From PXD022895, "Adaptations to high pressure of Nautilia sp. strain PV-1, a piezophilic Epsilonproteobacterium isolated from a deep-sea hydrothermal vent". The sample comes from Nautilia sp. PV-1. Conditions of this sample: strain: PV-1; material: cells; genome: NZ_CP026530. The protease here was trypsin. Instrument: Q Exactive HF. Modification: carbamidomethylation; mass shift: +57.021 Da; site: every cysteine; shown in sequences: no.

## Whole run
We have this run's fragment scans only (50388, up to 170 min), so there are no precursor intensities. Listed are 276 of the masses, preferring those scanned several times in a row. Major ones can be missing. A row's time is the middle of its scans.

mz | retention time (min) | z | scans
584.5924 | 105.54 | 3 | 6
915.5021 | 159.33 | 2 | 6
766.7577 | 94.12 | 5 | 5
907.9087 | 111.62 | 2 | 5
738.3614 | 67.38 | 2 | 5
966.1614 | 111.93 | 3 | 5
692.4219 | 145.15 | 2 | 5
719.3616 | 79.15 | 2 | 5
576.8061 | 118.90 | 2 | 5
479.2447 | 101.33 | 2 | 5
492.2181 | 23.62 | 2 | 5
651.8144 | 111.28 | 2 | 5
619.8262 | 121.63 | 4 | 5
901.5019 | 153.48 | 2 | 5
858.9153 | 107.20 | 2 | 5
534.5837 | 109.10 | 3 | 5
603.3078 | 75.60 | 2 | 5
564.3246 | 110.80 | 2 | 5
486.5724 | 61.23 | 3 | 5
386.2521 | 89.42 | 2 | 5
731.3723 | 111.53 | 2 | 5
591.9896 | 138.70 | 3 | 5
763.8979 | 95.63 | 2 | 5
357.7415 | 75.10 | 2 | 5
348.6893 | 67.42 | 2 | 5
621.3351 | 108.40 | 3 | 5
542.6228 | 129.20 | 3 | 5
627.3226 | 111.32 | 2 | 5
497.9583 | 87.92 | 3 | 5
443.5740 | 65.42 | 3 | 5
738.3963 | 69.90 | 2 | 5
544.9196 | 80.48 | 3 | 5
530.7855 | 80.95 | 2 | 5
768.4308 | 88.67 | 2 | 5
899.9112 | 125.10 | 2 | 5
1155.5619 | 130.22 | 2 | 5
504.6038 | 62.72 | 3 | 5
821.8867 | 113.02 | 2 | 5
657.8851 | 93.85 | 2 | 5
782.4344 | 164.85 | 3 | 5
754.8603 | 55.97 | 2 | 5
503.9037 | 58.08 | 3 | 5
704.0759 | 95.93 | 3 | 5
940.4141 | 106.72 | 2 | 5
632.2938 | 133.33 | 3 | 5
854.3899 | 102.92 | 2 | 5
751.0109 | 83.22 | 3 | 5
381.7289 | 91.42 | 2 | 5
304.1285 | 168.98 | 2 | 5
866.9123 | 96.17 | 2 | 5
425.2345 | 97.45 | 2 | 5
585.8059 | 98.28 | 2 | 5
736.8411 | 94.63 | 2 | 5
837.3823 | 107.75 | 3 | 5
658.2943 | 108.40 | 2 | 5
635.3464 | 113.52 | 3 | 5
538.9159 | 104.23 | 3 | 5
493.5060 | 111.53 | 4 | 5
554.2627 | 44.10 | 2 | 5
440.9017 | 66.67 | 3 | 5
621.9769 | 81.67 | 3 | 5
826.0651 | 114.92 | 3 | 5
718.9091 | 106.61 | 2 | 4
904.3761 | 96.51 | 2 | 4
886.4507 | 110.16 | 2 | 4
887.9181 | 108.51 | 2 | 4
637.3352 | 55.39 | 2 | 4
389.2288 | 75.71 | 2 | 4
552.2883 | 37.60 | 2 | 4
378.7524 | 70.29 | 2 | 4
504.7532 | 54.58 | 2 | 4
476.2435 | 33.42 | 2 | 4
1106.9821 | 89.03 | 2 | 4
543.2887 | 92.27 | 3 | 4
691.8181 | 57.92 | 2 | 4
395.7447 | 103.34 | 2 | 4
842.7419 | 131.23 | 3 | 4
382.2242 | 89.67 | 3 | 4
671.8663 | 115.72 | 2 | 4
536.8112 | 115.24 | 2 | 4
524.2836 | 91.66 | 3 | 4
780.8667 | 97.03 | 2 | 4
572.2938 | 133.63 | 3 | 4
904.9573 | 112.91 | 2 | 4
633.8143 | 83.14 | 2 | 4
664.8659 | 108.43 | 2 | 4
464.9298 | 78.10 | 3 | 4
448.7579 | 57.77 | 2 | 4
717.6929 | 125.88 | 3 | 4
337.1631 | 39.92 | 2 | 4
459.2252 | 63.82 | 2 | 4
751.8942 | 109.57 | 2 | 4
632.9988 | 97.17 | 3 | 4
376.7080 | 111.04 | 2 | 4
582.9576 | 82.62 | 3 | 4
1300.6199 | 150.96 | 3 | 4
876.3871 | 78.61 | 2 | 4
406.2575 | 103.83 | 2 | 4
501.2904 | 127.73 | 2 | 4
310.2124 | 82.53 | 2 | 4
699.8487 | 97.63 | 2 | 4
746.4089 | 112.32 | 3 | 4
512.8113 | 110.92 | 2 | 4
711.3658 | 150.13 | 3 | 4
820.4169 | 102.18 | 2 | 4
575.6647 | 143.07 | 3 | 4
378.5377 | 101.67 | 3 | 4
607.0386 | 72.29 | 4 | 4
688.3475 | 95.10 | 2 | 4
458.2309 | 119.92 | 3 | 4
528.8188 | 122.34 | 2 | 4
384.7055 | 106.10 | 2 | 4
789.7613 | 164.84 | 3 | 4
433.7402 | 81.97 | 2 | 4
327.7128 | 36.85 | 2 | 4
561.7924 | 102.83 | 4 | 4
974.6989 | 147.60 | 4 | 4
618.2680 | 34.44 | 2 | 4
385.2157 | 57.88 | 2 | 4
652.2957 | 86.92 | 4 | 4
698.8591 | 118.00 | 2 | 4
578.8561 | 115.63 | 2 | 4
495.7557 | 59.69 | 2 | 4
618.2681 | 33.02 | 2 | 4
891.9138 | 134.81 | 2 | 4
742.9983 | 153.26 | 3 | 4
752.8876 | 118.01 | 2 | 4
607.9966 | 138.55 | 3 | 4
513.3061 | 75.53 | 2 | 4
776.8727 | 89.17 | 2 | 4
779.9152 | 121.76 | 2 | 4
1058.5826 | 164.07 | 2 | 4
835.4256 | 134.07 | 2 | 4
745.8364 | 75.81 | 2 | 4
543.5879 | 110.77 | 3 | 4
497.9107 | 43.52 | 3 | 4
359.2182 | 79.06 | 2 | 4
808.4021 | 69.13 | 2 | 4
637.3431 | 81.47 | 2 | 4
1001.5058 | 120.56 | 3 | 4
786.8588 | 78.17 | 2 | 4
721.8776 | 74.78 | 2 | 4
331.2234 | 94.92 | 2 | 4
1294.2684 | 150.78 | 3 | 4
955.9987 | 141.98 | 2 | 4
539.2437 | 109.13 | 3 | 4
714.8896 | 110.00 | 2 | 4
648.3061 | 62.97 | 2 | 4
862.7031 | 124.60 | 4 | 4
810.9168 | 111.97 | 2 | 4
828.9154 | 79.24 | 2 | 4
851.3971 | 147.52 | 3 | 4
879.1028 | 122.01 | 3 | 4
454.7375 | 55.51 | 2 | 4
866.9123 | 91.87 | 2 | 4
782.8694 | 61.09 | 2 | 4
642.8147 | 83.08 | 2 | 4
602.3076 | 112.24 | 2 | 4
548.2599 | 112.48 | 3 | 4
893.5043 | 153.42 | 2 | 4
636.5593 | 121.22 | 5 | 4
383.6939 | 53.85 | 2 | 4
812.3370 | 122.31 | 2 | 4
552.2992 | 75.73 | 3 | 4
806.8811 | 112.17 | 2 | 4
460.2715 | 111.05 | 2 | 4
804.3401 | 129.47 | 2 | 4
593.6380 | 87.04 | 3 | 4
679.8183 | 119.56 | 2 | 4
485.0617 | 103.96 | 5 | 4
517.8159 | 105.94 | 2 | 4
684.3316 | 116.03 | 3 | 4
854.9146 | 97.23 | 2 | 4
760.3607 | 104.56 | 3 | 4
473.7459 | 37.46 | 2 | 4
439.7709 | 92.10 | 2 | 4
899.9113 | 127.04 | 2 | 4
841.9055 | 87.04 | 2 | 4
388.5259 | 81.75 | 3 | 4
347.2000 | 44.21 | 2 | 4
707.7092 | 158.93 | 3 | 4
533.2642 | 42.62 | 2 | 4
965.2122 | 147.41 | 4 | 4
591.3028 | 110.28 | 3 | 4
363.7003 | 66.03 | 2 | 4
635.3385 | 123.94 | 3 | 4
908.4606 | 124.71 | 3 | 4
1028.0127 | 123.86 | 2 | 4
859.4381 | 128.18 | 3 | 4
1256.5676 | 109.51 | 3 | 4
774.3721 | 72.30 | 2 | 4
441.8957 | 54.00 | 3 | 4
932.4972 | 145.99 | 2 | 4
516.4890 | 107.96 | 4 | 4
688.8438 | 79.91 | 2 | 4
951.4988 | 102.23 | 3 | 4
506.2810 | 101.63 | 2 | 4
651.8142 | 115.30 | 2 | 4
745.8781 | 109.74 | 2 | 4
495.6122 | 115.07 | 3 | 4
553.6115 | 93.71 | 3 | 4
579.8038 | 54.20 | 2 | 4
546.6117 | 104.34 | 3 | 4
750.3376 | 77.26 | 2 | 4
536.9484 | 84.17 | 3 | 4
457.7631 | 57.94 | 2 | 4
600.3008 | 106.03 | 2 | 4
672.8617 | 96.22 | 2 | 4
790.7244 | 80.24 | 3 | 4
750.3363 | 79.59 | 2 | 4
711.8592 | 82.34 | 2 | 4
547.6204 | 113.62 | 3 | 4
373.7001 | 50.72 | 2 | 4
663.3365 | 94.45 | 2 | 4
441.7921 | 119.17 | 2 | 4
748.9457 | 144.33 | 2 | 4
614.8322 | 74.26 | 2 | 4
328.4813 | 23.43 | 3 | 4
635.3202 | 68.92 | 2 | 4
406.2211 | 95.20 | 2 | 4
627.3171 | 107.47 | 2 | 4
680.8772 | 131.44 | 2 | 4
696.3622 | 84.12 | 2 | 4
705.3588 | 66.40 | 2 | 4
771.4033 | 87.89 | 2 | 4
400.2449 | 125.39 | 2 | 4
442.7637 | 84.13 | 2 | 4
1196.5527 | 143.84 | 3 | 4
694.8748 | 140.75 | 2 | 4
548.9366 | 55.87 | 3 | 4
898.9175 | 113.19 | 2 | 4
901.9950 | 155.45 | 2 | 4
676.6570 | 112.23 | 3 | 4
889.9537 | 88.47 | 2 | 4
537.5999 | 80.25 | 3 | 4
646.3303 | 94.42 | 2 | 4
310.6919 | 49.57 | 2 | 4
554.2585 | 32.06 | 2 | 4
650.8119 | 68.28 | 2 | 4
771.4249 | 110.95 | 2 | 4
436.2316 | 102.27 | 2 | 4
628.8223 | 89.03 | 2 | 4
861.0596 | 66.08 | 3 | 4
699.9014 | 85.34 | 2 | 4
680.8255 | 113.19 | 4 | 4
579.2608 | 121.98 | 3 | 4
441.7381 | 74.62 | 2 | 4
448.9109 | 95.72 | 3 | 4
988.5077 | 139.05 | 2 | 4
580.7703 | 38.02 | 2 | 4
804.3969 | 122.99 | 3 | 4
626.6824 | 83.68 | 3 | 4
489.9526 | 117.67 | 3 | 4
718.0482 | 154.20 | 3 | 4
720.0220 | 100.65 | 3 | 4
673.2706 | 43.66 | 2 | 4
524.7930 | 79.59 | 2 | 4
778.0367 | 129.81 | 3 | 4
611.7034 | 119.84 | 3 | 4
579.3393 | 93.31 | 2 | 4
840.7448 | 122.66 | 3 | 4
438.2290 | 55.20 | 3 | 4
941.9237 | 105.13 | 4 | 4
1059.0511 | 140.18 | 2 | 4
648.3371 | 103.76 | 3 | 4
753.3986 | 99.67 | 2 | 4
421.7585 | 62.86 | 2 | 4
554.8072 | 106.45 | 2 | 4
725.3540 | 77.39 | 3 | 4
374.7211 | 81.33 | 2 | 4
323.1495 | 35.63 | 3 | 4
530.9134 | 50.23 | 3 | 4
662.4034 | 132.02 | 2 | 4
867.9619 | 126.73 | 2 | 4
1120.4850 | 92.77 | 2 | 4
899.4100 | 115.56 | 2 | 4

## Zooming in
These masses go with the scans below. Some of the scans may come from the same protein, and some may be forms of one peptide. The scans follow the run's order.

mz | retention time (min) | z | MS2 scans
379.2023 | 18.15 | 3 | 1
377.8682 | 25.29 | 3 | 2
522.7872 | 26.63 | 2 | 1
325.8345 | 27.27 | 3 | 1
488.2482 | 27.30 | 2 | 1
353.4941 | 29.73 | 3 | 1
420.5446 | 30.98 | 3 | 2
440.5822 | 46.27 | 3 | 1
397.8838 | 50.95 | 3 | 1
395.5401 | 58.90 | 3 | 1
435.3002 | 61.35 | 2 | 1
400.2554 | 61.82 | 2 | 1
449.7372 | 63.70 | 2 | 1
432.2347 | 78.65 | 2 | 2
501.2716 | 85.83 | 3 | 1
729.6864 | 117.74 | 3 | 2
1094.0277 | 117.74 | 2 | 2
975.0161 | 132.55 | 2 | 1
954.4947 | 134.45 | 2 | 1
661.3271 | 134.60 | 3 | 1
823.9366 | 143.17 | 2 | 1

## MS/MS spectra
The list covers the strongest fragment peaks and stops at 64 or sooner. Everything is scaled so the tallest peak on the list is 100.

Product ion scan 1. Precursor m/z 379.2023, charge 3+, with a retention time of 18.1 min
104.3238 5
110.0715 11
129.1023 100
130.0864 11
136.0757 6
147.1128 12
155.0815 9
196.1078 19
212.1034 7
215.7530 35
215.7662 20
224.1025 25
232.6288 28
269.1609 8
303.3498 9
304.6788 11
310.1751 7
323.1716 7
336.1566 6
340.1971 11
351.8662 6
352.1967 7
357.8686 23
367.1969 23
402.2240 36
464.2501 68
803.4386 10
Peptide call: M(+15.99)GKPNKPGYK
Reliability: confident, 99%
From: FAD-dependent pyridine nucleotide-disulphide oxidoreductase (NAMH_0806, B9L9A1, Nautilia profundicola)
Labelled peaks: y1 147.1128; y2 310.1751; y3 367.1969; y4 464.2501; y4(2+) 232.6288; y7 803.4386; y7(2+) 402.2240; y1-H2O 129.1023; y1-NH3 130.0864; b3-CH4SO 269.1609; precursor-CH4SO(3+) 357.8686; int(KPN) 340.1971; Y immonium 136.0757

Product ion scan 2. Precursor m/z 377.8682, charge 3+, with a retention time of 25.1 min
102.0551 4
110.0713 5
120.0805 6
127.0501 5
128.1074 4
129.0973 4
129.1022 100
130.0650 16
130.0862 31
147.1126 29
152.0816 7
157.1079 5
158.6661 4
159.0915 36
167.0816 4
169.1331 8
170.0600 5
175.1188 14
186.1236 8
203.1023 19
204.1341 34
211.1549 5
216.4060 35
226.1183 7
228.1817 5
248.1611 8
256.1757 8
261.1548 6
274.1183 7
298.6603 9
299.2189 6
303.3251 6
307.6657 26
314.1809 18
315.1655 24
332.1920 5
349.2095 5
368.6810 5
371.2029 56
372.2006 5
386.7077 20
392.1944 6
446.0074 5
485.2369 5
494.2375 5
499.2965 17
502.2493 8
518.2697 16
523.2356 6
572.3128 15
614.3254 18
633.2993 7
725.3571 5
Peptide call: RVDKDWQGK
Reliability: confident, 99%
From: FAD-dependent pyridine nucleotide-disulphide oxidoreductase (NAMH_0806, B9L9A1, Nautilia profundicola)
Labelled peaks: y1 147.1126; y2 204.1341; y3 332.1920; y4 518.2697; y5 633.2993; b2 256.1757; b3 371.2029; b4 499.2965; b5 614.3254; b5(2+) 307.6657; y1-H2O 129.1022; y1-NH3 130.0862; y2-H2O 186.1236; y3-H2O 314.1809; y3-NH3 315.1655; b2-NH3(2+) 120.0805; b5-H2O(2+) 298.6603; b6-NH3(2+) 392.1944; a2 228.1817; W immonium 159.0915

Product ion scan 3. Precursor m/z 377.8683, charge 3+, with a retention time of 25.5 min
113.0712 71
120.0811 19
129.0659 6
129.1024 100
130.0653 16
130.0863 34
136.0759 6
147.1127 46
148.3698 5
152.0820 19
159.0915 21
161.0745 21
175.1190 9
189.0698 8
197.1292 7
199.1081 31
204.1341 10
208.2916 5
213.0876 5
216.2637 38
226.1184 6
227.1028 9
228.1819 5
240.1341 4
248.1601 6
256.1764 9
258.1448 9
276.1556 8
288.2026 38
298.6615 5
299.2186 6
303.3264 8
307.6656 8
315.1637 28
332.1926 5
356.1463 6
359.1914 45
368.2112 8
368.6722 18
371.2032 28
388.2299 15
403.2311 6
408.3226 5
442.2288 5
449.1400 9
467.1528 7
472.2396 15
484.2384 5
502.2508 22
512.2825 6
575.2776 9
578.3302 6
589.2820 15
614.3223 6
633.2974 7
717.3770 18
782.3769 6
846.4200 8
Same precursor as scan 2 and at about the same time. Recurring here: that scan's b2, b3, b5, b5(2+), y1, y2, y3 and y5.
Peptide call: RVDKDWQGK
Reliability: confident, 99%
From: FAD-dependent pyridine nucleotide-disulphide oxidoreductase (NAMH_0806, B9L9A1, Nautilia profundicola)
Labelled peaks: y1 147.1127; y2 204.1341; y3 332.1926; y5 633.2974; b2 256.1764; b3 371.2032; b5 614.3223; b5(2+) 307.6656; y1-H2O 129.1024; y1-NH3 130.0863; y3-NH3 315.1637; b5-H2O(2+) 298.6615; b8-H2O(2+) 484.2384; a2 228.1819; W immonium 159.0915

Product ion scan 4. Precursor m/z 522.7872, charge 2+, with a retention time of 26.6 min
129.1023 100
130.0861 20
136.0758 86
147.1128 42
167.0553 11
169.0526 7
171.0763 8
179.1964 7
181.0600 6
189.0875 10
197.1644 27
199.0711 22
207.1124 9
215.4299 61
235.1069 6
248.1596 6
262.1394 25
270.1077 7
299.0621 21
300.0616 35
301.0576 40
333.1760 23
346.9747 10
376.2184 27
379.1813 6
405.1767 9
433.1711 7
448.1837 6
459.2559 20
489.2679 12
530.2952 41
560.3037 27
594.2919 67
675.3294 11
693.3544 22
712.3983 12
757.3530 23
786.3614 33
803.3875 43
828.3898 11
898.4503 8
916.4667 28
Peptide call: KIQDAGVADK
Reliability: confident, 99%
From: FAD-dependent pyridine nucleotide-disulphide oxidoreductase (NAMH_0806, B9L9A1, Nautilia profundicola)
Labelled peaks: y1 147.1128; y2 262.1394; y3 333.1760; y5 489.2679; y6 560.3037; y7 675.3294; y8 803.3875; y9 916.4667; b7 712.3983; y1-H2O 129.1023; y1-NH3 130.0861; y8-NH3 786.3614

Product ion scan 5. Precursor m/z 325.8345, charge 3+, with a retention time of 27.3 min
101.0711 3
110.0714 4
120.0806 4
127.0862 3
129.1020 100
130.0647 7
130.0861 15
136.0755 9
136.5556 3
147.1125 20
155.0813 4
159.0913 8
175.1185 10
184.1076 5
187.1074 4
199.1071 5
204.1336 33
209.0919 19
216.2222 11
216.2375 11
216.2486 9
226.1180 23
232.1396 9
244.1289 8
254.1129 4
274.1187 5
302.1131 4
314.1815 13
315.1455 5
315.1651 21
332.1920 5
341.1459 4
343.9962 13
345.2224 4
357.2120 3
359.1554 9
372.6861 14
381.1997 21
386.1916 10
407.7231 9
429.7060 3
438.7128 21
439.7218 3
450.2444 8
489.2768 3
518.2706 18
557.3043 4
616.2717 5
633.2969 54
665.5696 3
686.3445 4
Against scan 2, this peptide measures about 156.10 Da lighter. Shared peaks include that scan's y1, y2, y3, y4 and y5.
Peptide call: VDKDWQGK
Reliability: confident, 99%
From: FAD-dependent pyridine nucleotide-disulphide oxidoreductase (NAMH_0806, B9L9A1, Nautilia profundicola)
Labelled peaks: y1 147.1125; y2 204.1336; y3 332.1920; y4 518.2706; y5 633.2969; y6(2+) 381.1997; y7(2+) 438.7128; y1-H2O 129.1020; y1-NH3 130.0861; y3-H2O 314.1815; y3-NH3 315.1651; y5-NH3 616.2717; y6-NH3(2+) 372.6861; y7-H2O(2+) 429.7060; a2 187.1074; int(DK) 244.1289; int(DW-CO) 274.1187; int(DW) 302.1131; int(WQ) 315.1455; int(DKD) 359.1554; Q immonium 101.0711; W immonium 159.0913

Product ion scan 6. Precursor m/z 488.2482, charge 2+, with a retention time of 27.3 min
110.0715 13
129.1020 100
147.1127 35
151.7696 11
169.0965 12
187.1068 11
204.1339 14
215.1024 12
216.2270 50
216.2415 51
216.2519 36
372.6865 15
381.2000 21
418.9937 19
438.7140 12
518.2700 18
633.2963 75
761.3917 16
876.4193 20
Same neutral mass as scan 5, at another charge and at about the same time. Recurring here: scan 5's y1, y2, y4, y5, y6(2+) and y7(2+).
Peptide call: VDKDWQGK
Reliability: confident, 99%
From: FAD-dependent pyridine nucleotide-disulphide oxidoreductase (NAMH_0806, B9L9A1, Nautilia profundicola)
Labelled peaks: y1 147.1127; y2 204.1339; y4 518.2700; y5 633.2963; y6 761.3917; y6(2+) 381.2000; y7 876.4193; y7(2+) 438.7140; b2 215.1024; y1-H2O 129.1020; y6-NH3(2+) 372.6865; a2 187.1068

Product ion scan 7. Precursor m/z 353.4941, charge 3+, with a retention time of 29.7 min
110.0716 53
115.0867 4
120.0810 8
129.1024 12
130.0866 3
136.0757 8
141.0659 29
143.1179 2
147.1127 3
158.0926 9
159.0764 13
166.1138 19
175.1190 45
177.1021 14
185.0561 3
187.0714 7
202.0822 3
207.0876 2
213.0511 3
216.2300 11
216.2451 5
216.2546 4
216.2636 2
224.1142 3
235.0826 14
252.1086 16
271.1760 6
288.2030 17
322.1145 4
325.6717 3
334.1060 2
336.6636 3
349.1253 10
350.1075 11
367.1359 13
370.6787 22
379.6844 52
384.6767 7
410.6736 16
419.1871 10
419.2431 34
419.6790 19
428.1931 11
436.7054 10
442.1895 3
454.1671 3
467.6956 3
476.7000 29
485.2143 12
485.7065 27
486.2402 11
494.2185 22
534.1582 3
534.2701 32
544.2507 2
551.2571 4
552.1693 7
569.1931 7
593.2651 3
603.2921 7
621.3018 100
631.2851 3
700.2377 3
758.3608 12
Peptide call: ADNHSDMIR
Reliability: confident, 99%
From: FAD-dependent pyridine nucleotide-disulphide oxidoreductase (NAMH_0806, B9L9A1, Nautilia profundicola)
Labelled peaks: y1 175.1190; y2 288.2030; y3 419.2431; y4 534.2701; y5 621.3018; y6 758.3608; y6(2+) 379.6844; y7(2+) 436.7054; y8(2+) 494.2185; b2 187.0714; y1-NH3 158.0926; y2-NH3 271.1760; y5-H2O 603.2921; y6-H2O(2+) 370.6787; y7-NH3(2+) 428.1931; y8-H2O(2+) 485.2143; y8-NH3(2+) 485.7065; a2 159.0764; int(NH-CO) 224.1142; int(NH) 252.1086; int(SDM) 334.1060; int(DNH) 367.1359; int(DNHS) 454.1671; H immonium 110.0716

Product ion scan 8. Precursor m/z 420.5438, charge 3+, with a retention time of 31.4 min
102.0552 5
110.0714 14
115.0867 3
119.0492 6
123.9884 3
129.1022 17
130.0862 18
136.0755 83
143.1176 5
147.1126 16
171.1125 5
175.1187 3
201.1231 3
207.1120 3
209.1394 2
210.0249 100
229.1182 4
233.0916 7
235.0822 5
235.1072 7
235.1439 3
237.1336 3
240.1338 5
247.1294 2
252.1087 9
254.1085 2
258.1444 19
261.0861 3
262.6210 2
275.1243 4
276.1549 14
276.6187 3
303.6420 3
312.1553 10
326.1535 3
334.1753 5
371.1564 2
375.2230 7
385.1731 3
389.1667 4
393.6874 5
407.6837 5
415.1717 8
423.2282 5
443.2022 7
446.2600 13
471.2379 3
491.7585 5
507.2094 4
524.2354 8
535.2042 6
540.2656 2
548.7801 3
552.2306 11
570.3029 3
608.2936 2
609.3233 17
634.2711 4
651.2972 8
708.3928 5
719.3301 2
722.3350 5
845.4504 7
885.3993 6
Peptide call: YNHHVYAVEK
Reliability: confident, 99%
From: FAD-dependent pyridine nucleotide-disulphide oxidoreductase (NAMH_0806, B9L9A1, Nautilia profundicola)
Labelled peaks: y1 147.1126; y2 276.1549; y3 375.2230; y4 446.2600; y5 609.3233; y6 708.3928; y7 845.4504; y7(2+) 423.2282; y8(2+) 491.7585; y9(2+) 548.7801; b3 415.1717; b4 552.2306; b4(2+) 276.6187; b5 651.2972; b5(2+) 326.1535; b6(2+) 407.6837; b7 885.3993; b7(2+) 443.2022; y1-H2O 129.1022; y1-NH3 130.0862; y2-H2O 258.1444; y9-NH3(2+) 540.2656; b2-NH3 261.0861; b4-NH3 535.2042; b5-NH3 634.2711; a4 524.2354; int(AV-CO) 143.1176; int(AV) 171.1125; int(VE-CO) 201.1231; int(YA-CO) 207.1120; int(HV-CO) 209.1394; int(VE) 229.1182; int(YA) 235.1072; int(HV) 237.1336; int(HH-CO) 247.1294; int(NH) 252.1087; int(HH) 275.1243; int(VYA) 334.1753; int(NHH) 389.1667; int(HVYA) 471.2379; E immonium 102.0552; H immonium 110.0714; Y immonium 136.0755

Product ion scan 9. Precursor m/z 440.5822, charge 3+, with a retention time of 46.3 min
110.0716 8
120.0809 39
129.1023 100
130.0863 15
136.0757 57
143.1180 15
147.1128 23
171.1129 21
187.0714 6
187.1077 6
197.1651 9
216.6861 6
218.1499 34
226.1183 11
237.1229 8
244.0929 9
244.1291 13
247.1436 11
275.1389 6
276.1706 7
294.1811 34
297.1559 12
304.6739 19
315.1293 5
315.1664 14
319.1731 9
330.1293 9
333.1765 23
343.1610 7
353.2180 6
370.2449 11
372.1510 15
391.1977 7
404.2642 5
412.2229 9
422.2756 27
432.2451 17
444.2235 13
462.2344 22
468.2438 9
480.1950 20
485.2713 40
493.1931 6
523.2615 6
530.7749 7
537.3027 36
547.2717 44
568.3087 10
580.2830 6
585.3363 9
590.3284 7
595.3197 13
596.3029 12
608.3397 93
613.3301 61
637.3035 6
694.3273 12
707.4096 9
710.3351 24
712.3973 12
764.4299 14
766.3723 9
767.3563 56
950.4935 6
Against scan 4, this peptide measures about 275.16 Da heavier. Shared peaks include that scan's b7 and y1. Shifted by that mass: that scan's y2 to 537.3027 (y4 here), y3 to 608.3397 (y5 here), y5 to 764.4299 (y7 here), y7 to 950.4935 (y9 here).
Peptide call: KIQDAGVADKFK
Reliability: confident, 99%
From: FAD-dependent pyridine nucleotide-disulphide oxidoreductase (NAMH_0806, B9L9A1, Nautilia profundicola)
Labelled peaks: y1 147.1128; y2 294.1811; y3 422.2756; y4 537.3027; y5 608.3397; y5(2+) 304.6739; y6 707.4096; y7 764.4299; y9 950.4935; b3 370.2449; b4 485.2713; b6 613.3301; b7 712.3973; y1-H2O 129.1023; y1-NH3 130.0863; y2-H2O 276.1706; y3-H2O 404.2642; y5-H2O 590.3284; y10-H2O(2+) 530.7749; b3-NH3 353.2180; b4-NH3 468.2438; b6-H2O 595.3197; b6-NH3 596.3029; a6 585.3363; int(VA-CO) 143.1180; int(VA) 171.1129; int(DA) 187.0714; int(QD) 244.0929; int(DK) 244.1291; int(QDA) 315.1293; int(ADK) 315.1664; int(DAGV) 343.1610; int(QDAG) 372.1510; int(DKF) 391.1977; int(ADKF) 462.2344; F immonium 120.0809
Probable co-eluting peptide: HGGGGGGFGGGGFGSR [z=3] - y3 319.1731; b7 480.1950; y5 523.2615; y6 580.2830; y7 637.3035; y8 694.3273

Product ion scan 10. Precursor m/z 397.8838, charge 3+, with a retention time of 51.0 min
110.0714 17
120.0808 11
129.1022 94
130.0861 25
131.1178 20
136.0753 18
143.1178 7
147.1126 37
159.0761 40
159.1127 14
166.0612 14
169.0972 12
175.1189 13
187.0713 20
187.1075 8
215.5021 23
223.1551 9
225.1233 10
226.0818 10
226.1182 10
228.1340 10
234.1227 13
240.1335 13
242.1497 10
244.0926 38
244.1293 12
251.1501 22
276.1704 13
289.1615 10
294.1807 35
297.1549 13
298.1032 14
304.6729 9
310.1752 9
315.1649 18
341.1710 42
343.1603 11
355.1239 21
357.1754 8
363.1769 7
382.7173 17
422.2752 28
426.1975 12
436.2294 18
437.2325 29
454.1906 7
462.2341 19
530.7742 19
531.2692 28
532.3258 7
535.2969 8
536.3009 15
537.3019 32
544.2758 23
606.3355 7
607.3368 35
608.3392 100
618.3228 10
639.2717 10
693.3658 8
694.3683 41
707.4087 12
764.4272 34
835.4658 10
Relative to scan 9, the neutral mass is about 128.10 Da lighter. Shared peaks include that scan's y1, y2, y3, y4, y5, y5(2+), y6 and y7. Shifted by that mass: scan 9's b3 to 242.1497 (b2 here), b4 to 357.1754 (b3 here).
Peptide call: IQDAGVADKFK
Reliability: confident, 99%
From: FAD-dependent pyridine nucleotide-disulphide oxidoreductase (NAMH_0806, B9L9A1, Nautilia profundicola)
Labelled peaks: y1 147.1126; y2 294.1807; y3 422.2752; y4 537.3019; y5 608.3392; y5(2+) 304.6729; y6 707.4087; y7 764.4272; y7(2+) 382.7173; y8 835.4658; b2 242.1497; b3 357.1754; y1-H2O 129.1022; y1-NH3 130.0861; y2-H2O 276.1704; y10-H2O(2+) 530.7742; y10-NH3(2+) 531.2692; b2-NH3 225.1233; int(AGV) 228.1340; int(DAG) 244.0926; int(ADK) 315.1649; int(DAGV) 343.1603; int(ADKF) 462.2341; F immonium 120.0808

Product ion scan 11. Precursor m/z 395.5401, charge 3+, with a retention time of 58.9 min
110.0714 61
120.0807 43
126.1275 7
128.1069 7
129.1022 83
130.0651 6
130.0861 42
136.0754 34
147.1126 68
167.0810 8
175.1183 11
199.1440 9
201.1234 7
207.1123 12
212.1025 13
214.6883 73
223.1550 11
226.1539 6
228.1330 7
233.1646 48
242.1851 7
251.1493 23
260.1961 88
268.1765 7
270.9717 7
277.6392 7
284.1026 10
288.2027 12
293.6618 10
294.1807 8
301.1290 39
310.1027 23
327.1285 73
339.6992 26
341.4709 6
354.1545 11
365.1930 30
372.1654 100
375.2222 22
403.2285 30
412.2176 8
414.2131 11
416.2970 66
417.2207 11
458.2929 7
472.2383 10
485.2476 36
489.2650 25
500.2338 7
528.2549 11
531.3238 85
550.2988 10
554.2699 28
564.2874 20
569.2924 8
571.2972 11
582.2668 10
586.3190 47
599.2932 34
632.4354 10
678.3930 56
Peptide call: AYHLNPNDLK
Reliability: confident, 99%
From: TPR domain protein (NAMH_0076, B9L7A9, Nautilia profundicola)
Labelled peaks: y1 147.1126; y2 260.1961; y3 375.2222; y4 489.2650; y5 586.3190; y5(2+) 293.6618; b3 372.1654; b4 485.2476; b5 599.2932; y1-H2O 129.1022; y1-NH3 130.0861; y2-H2O 242.1851; y4-NH3 472.2383; y5-NH3 569.2924; b3-H2O 354.1545; b5-NH3 582.2668; a2 207.1123; a5 571.2972; int(PND) 327.1285; int(HLN) 365.1930; int(YHL) 414.2131; int(YHLN) 528.2549; H immonium 110.0714; Y immonium 136.0754

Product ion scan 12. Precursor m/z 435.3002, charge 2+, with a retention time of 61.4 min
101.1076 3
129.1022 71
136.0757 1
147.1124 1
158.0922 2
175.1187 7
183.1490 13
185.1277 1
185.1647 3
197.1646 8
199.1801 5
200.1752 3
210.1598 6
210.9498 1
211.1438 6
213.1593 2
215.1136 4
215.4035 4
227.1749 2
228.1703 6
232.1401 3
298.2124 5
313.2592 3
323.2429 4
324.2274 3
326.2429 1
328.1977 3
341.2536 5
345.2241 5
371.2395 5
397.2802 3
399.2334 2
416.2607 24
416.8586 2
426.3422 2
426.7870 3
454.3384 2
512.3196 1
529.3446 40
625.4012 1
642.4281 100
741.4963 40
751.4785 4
Peptide call: KVIIAIGR
Reliability: confident, 99%
From: FAD-dependent pyridine nucleotide-disulphide oxidoreductase (NAMH_0806, B9L9A1, Nautilia profundicola)
Labelled peaks: y1 175.1187; y2 232.1401; y3 345.2241; y4 416.2607; y5 529.3446; y6 642.4281; y7 741.4963; b2 228.1703; b3 341.2536; b4 454.3384; y1-NH3 158.0922; y2-NH3 215.1136; y3-NH3 328.1977; y4-NH3 399.2334; y5-NH3 512.3196; y6-NH3 625.4012; b2-H2O 210.1598; b2-NH3 211.1438; b3-H2O 323.2429; b3-NH3 324.2274; a1 101.1076; a2 200.1752; a3 313.2592; a4 426.3422; precursor-NH3(2+) 426.7870; int(IA) 185.1277; int(VI-CO) 185.1647; int(II-CO) 199.1801; int(VI) 213.1593; int(II) 227.1749; int(IIA) 298.2124; int(VII) 326.2429; int(VIIA) 397.2802

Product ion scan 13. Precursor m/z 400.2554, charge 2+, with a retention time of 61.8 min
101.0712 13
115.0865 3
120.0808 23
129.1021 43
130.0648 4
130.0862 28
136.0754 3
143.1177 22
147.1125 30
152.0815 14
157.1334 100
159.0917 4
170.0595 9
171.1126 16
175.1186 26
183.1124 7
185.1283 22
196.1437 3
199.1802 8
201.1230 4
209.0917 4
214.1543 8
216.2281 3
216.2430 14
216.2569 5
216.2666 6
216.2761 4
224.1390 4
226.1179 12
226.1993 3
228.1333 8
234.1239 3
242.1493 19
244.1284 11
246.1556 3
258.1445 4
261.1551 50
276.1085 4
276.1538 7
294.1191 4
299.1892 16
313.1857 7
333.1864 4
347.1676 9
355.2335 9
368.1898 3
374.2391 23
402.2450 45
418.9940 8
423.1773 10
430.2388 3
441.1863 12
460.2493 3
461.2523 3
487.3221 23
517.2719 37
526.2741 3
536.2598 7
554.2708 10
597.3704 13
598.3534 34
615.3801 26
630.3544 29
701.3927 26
Peptide call: ALQILNK
Reliability: confident, 99%
From: TPR domain protein (NAMH_0076, B9L7A9, Nautilia profundicola)
Labelled peaks: y1 147.1125; y2 261.1551; y3 374.2391; y4 487.3221; y5 615.3801; b2 185.1283; b3 313.1857; y1-H2O 129.1021; y1-NH3 130.0862; y2-NH3 244.1284; y5-NH3 598.3534; a2 157.1334; int(LQI) 355.2335; Q immonium 101.0712

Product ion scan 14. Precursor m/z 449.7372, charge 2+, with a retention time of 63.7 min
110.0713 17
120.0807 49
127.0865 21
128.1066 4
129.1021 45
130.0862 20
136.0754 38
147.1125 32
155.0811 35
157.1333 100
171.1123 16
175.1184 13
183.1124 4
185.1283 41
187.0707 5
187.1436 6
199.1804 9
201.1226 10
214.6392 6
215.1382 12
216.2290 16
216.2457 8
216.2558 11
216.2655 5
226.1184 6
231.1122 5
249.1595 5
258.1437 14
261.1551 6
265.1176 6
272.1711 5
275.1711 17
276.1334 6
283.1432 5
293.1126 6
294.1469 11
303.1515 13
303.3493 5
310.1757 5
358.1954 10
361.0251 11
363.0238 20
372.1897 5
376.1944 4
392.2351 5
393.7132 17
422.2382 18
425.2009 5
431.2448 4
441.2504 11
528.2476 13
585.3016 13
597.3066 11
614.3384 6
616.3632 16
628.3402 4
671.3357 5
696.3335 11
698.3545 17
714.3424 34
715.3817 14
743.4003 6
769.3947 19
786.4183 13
Peptide call: ALEYFQK
Reliability: probable, 85%
From: TPR domain protein (NAMH_0076, B9L7A9, Nautilia profundicola)
Labelled peaks: y1 147.1125; y2 275.1711; y3 422.2382; y4 585.3016; y5 714.3424; b2 185.1283; y1-H2O 129.1021; y1-NH3 130.0862; y2-NH3 258.1437; y5-H2O 696.3335; a2 157.1333; int(EY-CO) 265.1176; int(FQ) 276.1334; int(EY) 293.1126; F immonium 120.0807; Y immonium 136.0754

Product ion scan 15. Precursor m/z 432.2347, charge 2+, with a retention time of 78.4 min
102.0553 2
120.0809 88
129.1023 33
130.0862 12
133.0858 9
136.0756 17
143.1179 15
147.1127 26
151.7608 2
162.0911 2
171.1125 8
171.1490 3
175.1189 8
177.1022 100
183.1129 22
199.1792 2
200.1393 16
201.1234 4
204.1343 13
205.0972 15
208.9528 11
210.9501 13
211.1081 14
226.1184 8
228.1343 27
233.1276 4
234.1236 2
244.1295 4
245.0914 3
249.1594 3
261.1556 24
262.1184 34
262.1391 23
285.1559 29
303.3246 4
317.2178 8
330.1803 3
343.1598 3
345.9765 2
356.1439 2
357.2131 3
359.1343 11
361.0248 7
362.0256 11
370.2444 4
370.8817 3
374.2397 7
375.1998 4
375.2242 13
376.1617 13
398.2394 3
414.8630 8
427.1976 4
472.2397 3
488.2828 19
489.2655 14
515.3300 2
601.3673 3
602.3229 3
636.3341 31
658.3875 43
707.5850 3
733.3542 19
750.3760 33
Peptide call: LNFNLDK
Reliability: confident, 99%
From: FAD-dependent pyridine nucleotide-disulphide oxidoreductase (NAMH_0806, B9L9A1, Nautilia profundicola)
Labelled peaks: y1 147.1127; y2 262.1391; y3 375.2242; y4 489.2655; y5 636.3341; y6 750.3760; b2 228.1343; b3 375.1998; b5 602.3229; y1-H2O 129.1023; y1-NH3 130.0862; y2-H2O 244.1295; y3-H2O 357.2131; y4-NH3 472.2397; y6-NH3 733.3542; b2-NH3 211.1081; a2 200.1393; int(NLD) 343.1598; int(NFN) 376.1617; F immonium 120.0809
Probable co-eluting peptide: GFGININK [z=2] - b2 205.0972; y2 261.1556; b3 262.1184; y3 374.2397; y4 488.2828; y5 601.3673; y6 658.3875

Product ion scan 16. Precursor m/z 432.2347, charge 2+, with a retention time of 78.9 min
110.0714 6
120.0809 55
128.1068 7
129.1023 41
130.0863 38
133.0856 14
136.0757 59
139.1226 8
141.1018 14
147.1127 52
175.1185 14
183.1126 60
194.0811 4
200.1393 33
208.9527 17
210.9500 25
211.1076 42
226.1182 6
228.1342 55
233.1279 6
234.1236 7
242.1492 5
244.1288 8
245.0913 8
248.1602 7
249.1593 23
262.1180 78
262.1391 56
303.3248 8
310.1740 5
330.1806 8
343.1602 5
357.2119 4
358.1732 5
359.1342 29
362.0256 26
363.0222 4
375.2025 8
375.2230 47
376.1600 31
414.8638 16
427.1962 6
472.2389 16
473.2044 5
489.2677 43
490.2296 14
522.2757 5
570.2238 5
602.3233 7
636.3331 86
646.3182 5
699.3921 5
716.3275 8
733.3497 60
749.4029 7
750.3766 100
Same precursor as scan 15 and at about the same time. Recurring here: that scan's b3, b5, y1, y2, y3, y4, y5 and y6.
Peptide call: LNFNLDK
Reliability: confident, 99%
From: FAD-dependent pyridine nucleotide-disulphide oxidoreductase (NAMH_0806, B9L9A1, Nautilia profundicola)
Labelled peaks: y1 147.1127; y2 262.1391; y3 375.2230; y4 489.2677; y5 636.3331; y6 750.3766; b2 228.1342; b3 375.2025; b5 602.3233; y1-H2O 129.1023; y1-NH3 130.0863; y2-H2O 244.1288; y3-H2O 357.2119; y4-NH3 472.2389; y6-NH3 733.3497; b2-NH3 211.1076; b3-NH3 358.1732; a2 200.1393; int(NF-CO) 234.1236; int(NF) 262.1180; int(NLD) 343.1602; int(NFN) 376.1600; int(FNLD) 490.2296; F immonium 120.0809

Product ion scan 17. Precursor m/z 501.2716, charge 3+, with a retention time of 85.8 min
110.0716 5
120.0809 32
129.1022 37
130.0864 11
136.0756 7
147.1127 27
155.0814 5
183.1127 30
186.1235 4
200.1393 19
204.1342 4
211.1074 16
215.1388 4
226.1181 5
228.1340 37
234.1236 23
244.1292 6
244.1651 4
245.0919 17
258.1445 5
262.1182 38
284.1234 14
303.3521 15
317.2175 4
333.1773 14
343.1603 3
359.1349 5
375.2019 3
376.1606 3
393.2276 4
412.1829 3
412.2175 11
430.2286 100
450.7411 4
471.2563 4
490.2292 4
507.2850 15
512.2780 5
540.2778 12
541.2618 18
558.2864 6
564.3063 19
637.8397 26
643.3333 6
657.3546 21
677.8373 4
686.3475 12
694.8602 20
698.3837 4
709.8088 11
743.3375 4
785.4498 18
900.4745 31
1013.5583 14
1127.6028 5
Compared with scan 15, this peptide measures about 638.34 Da heavier. Recurring here: scan 15's b2, b3 and y1. Moved by the same mass: that scan's y2 to 900.4745 (y8 here), y3 to 1013.5583 (y9 here), y4 to 1127.6028 (y10 here).
Peptide call: LNFNLDKVQPGEK
Reliability: confident, 99%
From: FAD-dependent pyridine nucleotide-disulphide oxidoreductase (NAMH_0806, B9L9A1, Nautilia profundicola)
Labelled peaks: y1 147.1127; y3 333.1773; y4 430.2286; y5 558.2864; y6 657.3546; y7 785.4498; y7(2+) 393.2276; y8 900.4745; y8(2+) 450.7411; y9 1013.5583; y9(2+) 507.2850; y10 1127.6028; y10(2+) 564.3063; y11(2+) 637.8397; y12(2+) 694.8602; b2 228.1340; b3 375.2019; y1-H2O 129.1022; y1-NH3 130.0864; y2-H2O 258.1445; y4-H2O 412.2175; y5-H2O 540.2778; y5-NH3 541.2618; y12-NH3(2+) 686.3475; b2-NH3 211.1074; a2 200.1393; int(PG) 155.0814; int(QP) 226.1181; int(NF-CO) 234.1236; int(DK) 244.1292; int(NF) 262.1182; int(PGE) 284.1234; int(NLD) 343.1603; int(NFN) 376.1606; int(QPGE) 412.1829; int(NLDK) 471.2563; int(FNLD) 490.2292; F immonium 120.0809

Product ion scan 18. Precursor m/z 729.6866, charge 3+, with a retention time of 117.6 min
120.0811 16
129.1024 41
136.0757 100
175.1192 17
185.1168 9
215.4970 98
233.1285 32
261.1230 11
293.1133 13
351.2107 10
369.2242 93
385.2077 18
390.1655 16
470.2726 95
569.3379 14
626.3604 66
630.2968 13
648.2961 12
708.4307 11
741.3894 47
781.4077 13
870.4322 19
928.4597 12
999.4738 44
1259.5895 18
Peptide call: LGVDVESVEPYEEDGVTPPR
Reliability: confident, 99%
From: FAD-dependent pyridine nucleotide-disulphide oxidoreductase (NAMH_0806, B9L9A1, Nautilia profundicola)
Labelled peaks: y1 175.1192; y3 369.2242; y3(2+) 185.1168; y4 470.2726; y5 569.3379; y6 626.3604; y7 741.3894; y8 870.4322; y9 999.4738; y11 1259.5895; y11(2+) 630.2968; b4 385.2077; b9 928.4597; y3-H2O 351.2107; b8-H2O 781.4077; int(PY-CO) 233.1285; int(PY) 261.1230; int(YE) 293.1133; int(EPY) 390.1655; Y immonium 136.0757

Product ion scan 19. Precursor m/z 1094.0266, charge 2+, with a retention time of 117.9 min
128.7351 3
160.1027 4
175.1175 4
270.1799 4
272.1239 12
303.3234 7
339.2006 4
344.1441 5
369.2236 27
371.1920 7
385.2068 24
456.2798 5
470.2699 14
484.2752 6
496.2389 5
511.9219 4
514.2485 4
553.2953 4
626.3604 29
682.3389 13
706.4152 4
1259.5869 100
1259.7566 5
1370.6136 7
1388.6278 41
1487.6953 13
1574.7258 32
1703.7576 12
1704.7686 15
Same neutral mass as scan 18, in a different charge state and at about the same time. Recurring here: that scan's b4, y1, y3, y4, y6 and y11.
Peptide call: LGVDVESVEPYEEDGVTPPR
Reliability: confident, 99%
From: FAD-dependent pyridine nucleotide-disulphide oxidoreductase (NAMH_0806, B9L9A1, Nautilia profundicola)
Labelled peaks: y1 175.1175; y3 369.2236; y4 470.2699; y6 626.3604; y11 1259.5869; y12 1388.6278; y13 1487.6953; y14 1574.7258; y15 1703.7576; b3 270.1799; b4 385.2068; b5 484.2752; y12-H2O 1370.6136; b7-H2O 682.3389; a5 456.2798; int(GVD) 272.1239; int(DVE) 344.1441; int(GVDV) 371.1920; y15+i 1704.7686

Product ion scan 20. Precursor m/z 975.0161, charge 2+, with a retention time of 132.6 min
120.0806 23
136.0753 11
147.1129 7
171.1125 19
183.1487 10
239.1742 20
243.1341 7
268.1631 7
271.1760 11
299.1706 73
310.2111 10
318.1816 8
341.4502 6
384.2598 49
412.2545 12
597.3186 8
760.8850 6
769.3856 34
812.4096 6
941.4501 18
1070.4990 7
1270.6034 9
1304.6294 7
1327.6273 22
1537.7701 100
Peptide call: GIAGIPIGSIEESQSYLSK
Reliability: confident, 99%
From: TPR domain protein (NAMH_0076, B9L7A9, Nautilia profundicola)
Labelled peaks: y1 147.1129; y5 597.3186; y7 812.4096; y8 941.4501; y9 1070.4990; y11 1270.6034; y12 1327.6273; y14 1537.7701; y14(2+) 769.3856; b2 171.1125; b4 299.1706; b5 412.2545; y14-NH3(2+) 760.8850; a4 271.1760; a5 384.2598; int(IE) 243.1341; int(GIP) 268.1631; Y immonium 136.0753

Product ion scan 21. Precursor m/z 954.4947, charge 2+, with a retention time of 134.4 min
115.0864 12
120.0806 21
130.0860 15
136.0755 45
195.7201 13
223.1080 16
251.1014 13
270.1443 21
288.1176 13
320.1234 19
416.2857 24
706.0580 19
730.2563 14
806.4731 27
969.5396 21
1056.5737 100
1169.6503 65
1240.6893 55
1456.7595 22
Peptide call: LSSYSEALSYYNLGVIK via the M+1 peak
Reliability: probable, 90%
From: TPR domain protein (NAMH_0076, B9L7A9, Nautilia profundicola)
Labelled peaks: y4 416.2857; y7 806.4731; y8 969.5396; y9 1056.5737; y10 1169.6503; y11 1240.6893; y13 1456.7595; y1-NH3 130.0860; b3-H2O 270.1443; int(SY-CO) 223.1080; int(SY) 251.1014; int(SEA) 288.1176; Y immonium 136.0755

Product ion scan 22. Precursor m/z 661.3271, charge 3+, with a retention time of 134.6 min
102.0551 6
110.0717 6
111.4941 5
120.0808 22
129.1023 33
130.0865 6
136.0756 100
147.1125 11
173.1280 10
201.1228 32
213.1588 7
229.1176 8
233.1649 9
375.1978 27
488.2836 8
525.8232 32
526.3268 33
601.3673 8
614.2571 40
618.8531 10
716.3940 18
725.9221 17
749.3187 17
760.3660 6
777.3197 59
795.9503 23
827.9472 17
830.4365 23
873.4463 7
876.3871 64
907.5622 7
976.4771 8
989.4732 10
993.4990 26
Peptide call: HFEQ(+0.98)AYVIYNDLINNK
Reliability: probable, 90%
From: TPR domain protein (NAMH_0076, B9L7A9, Nautilia profundicola)
Labelled peaks: y1 147.1125; y3 375.1978; y4 488.2836; y5 601.3673; y6 716.3940; y7 830.4365; y8 993.4990; b5 614.2571; b6 777.3197; b7 876.3871; b8 989.4732; y1-H2O 129.1023; y1-NH3 130.0865; y8-NH3 976.4771; int(DL-CO) 201.1228; int(VI) 213.1588; int(DL) 229.1176; E immonium 102.0551; H immonium 110.0717; F immonium 120.0808; Y immonium 136.0756

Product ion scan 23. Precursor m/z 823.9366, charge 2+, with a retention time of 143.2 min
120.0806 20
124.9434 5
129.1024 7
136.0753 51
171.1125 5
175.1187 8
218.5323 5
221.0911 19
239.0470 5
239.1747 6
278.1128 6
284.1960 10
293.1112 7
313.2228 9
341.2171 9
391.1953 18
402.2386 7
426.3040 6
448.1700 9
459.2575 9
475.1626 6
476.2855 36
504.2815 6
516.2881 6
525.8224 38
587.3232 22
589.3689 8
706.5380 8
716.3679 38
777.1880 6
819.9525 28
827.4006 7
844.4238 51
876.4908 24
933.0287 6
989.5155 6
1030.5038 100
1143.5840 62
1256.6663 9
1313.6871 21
Peptide call: YGLGLLWQEANNLR
Reliability: confident, 99%
From: TPR domain protein (NAMH_0076, B9L7A9, Nautilia profundicola)
Labelled peaks: y1 175.1187; y3 402.2386; y4 516.2881; y5 587.3232; y6 716.3679; y7 844.4238; y8 1030.5038; y9 1143.5840; y10 1256.6663; y11 1313.6871; b2 221.0911; b4 391.1953; b5 504.2815; y7-NH3 827.4006; a5 476.2855; int(GL) 171.1125; int(LGL) 284.1960; int(GLGL) 341.2171; Y immonium 136.0753

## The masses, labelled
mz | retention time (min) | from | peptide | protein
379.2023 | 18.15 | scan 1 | M(+15.99)GKPNKPGYK | FAD-dependent pyridine nucleotide-disulphide oxidoreductase (B9L9A1)
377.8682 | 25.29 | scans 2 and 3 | RVDKDWQGK | FAD-dependent pyridine nucleotide-disulphide oxidoreductase (B9L9A1)
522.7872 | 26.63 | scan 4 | KIQDAGVADK | FAD-dependent pyridine nucleotide-disulphide oxidoreductase (B9L9A1)
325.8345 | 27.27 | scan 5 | VDKDWQGK | FAD-dependent pyridine nucleotide-disulphide oxidoreductase (B9L9A1)
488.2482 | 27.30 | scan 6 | VDKDWQGK | FAD-dependent pyridine nucleotide-disulphide oxidoreductase (B9L9A1)
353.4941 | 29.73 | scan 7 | ADNHSDMIR | FAD-dependent pyridine nucleotide-disulphide oxidoreductase (B9L9A1)
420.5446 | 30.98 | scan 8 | YNHHVYAVEK | FAD-dependent pyridine nucleotide-disulphide oxidoreductase (B9L9A1)
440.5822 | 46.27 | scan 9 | KIQDAGVADKFK | FAD-dependent pyridine nucleotide-disulphide oxidoreductase (B9L9A1)
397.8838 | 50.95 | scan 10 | IQDAGVADKFK | FAD-dependent pyridine nucleotide-disulphide oxidoreductase (B9L9A1)
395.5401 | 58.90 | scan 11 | AYHLNPNDLK | TPR domain protein (B9L7A9)
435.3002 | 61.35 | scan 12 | KVIIAIGR | FAD-dependent pyridine nucleotide-disulphide oxidoreductase (B9L9A1)
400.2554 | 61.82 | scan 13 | ALQILNK | TPR domain protein (B9L7A9)
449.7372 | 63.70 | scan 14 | ALEYFQK | TPR domain protein (B9L7A9)
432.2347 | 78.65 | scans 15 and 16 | LNFNLDK | FAD-dependent pyridine nucleotide-disulphide oxidoreductase (B9L9A1)
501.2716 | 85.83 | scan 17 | LNFNLDKVQPGEK | FAD-dependent pyridine nucleotide-disulphide oxidoreductase (B9L9A1)
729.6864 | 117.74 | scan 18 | LGVDVESVEPYEEDGVTPPR | FAD-dependent pyridine nucleotide-disulphide oxidoreductase (B9L9A1)
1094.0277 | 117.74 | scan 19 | LGVDVESVEPYEEDGVTPPR | FAD-dependent pyridine nucleotide-disulphide oxidoreductase (B9L9A1)
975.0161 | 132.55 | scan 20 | GIAGIPIGSIEESQSYLSK | TPR domain protein (B9L7A9)
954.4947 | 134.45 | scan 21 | LSSYSEALSYYNLGVIK via the M+1 peak | TPR domain protein (B9L7A9)
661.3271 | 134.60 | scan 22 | HFEQ(+0.98)AYVIYNDLINNK | TPR domain protein (B9L7A9)
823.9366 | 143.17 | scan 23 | YGLGLLWQEANNLR | TPR domain protein (B9L7A9)

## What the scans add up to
- Scans 1, 2, 3, 4, 5, 6, 7, 8, 9, 10, 12, 15, 16, 17, 18 and 19: 12 peptides of FAD-dependent pyridine nucleotide-disulphide oxidoreductase (NAMH_0806, B9L9A1, Nautilia profundicola). These scans cover residues 39-47, 55-63, 88-109, 130-147, 156-168 and 227-246 of its 333 residues.
- Scans 11, 13, 14, 20, 21, 22 and 23: 7 peptides of TPR domain protein (NAMH_0076, B9L7A9, Nautilia profundicola). These scans cover residues 108-131, 140-146, 363-381, 448-457, 641-656 and 699-712 of its 737 residues.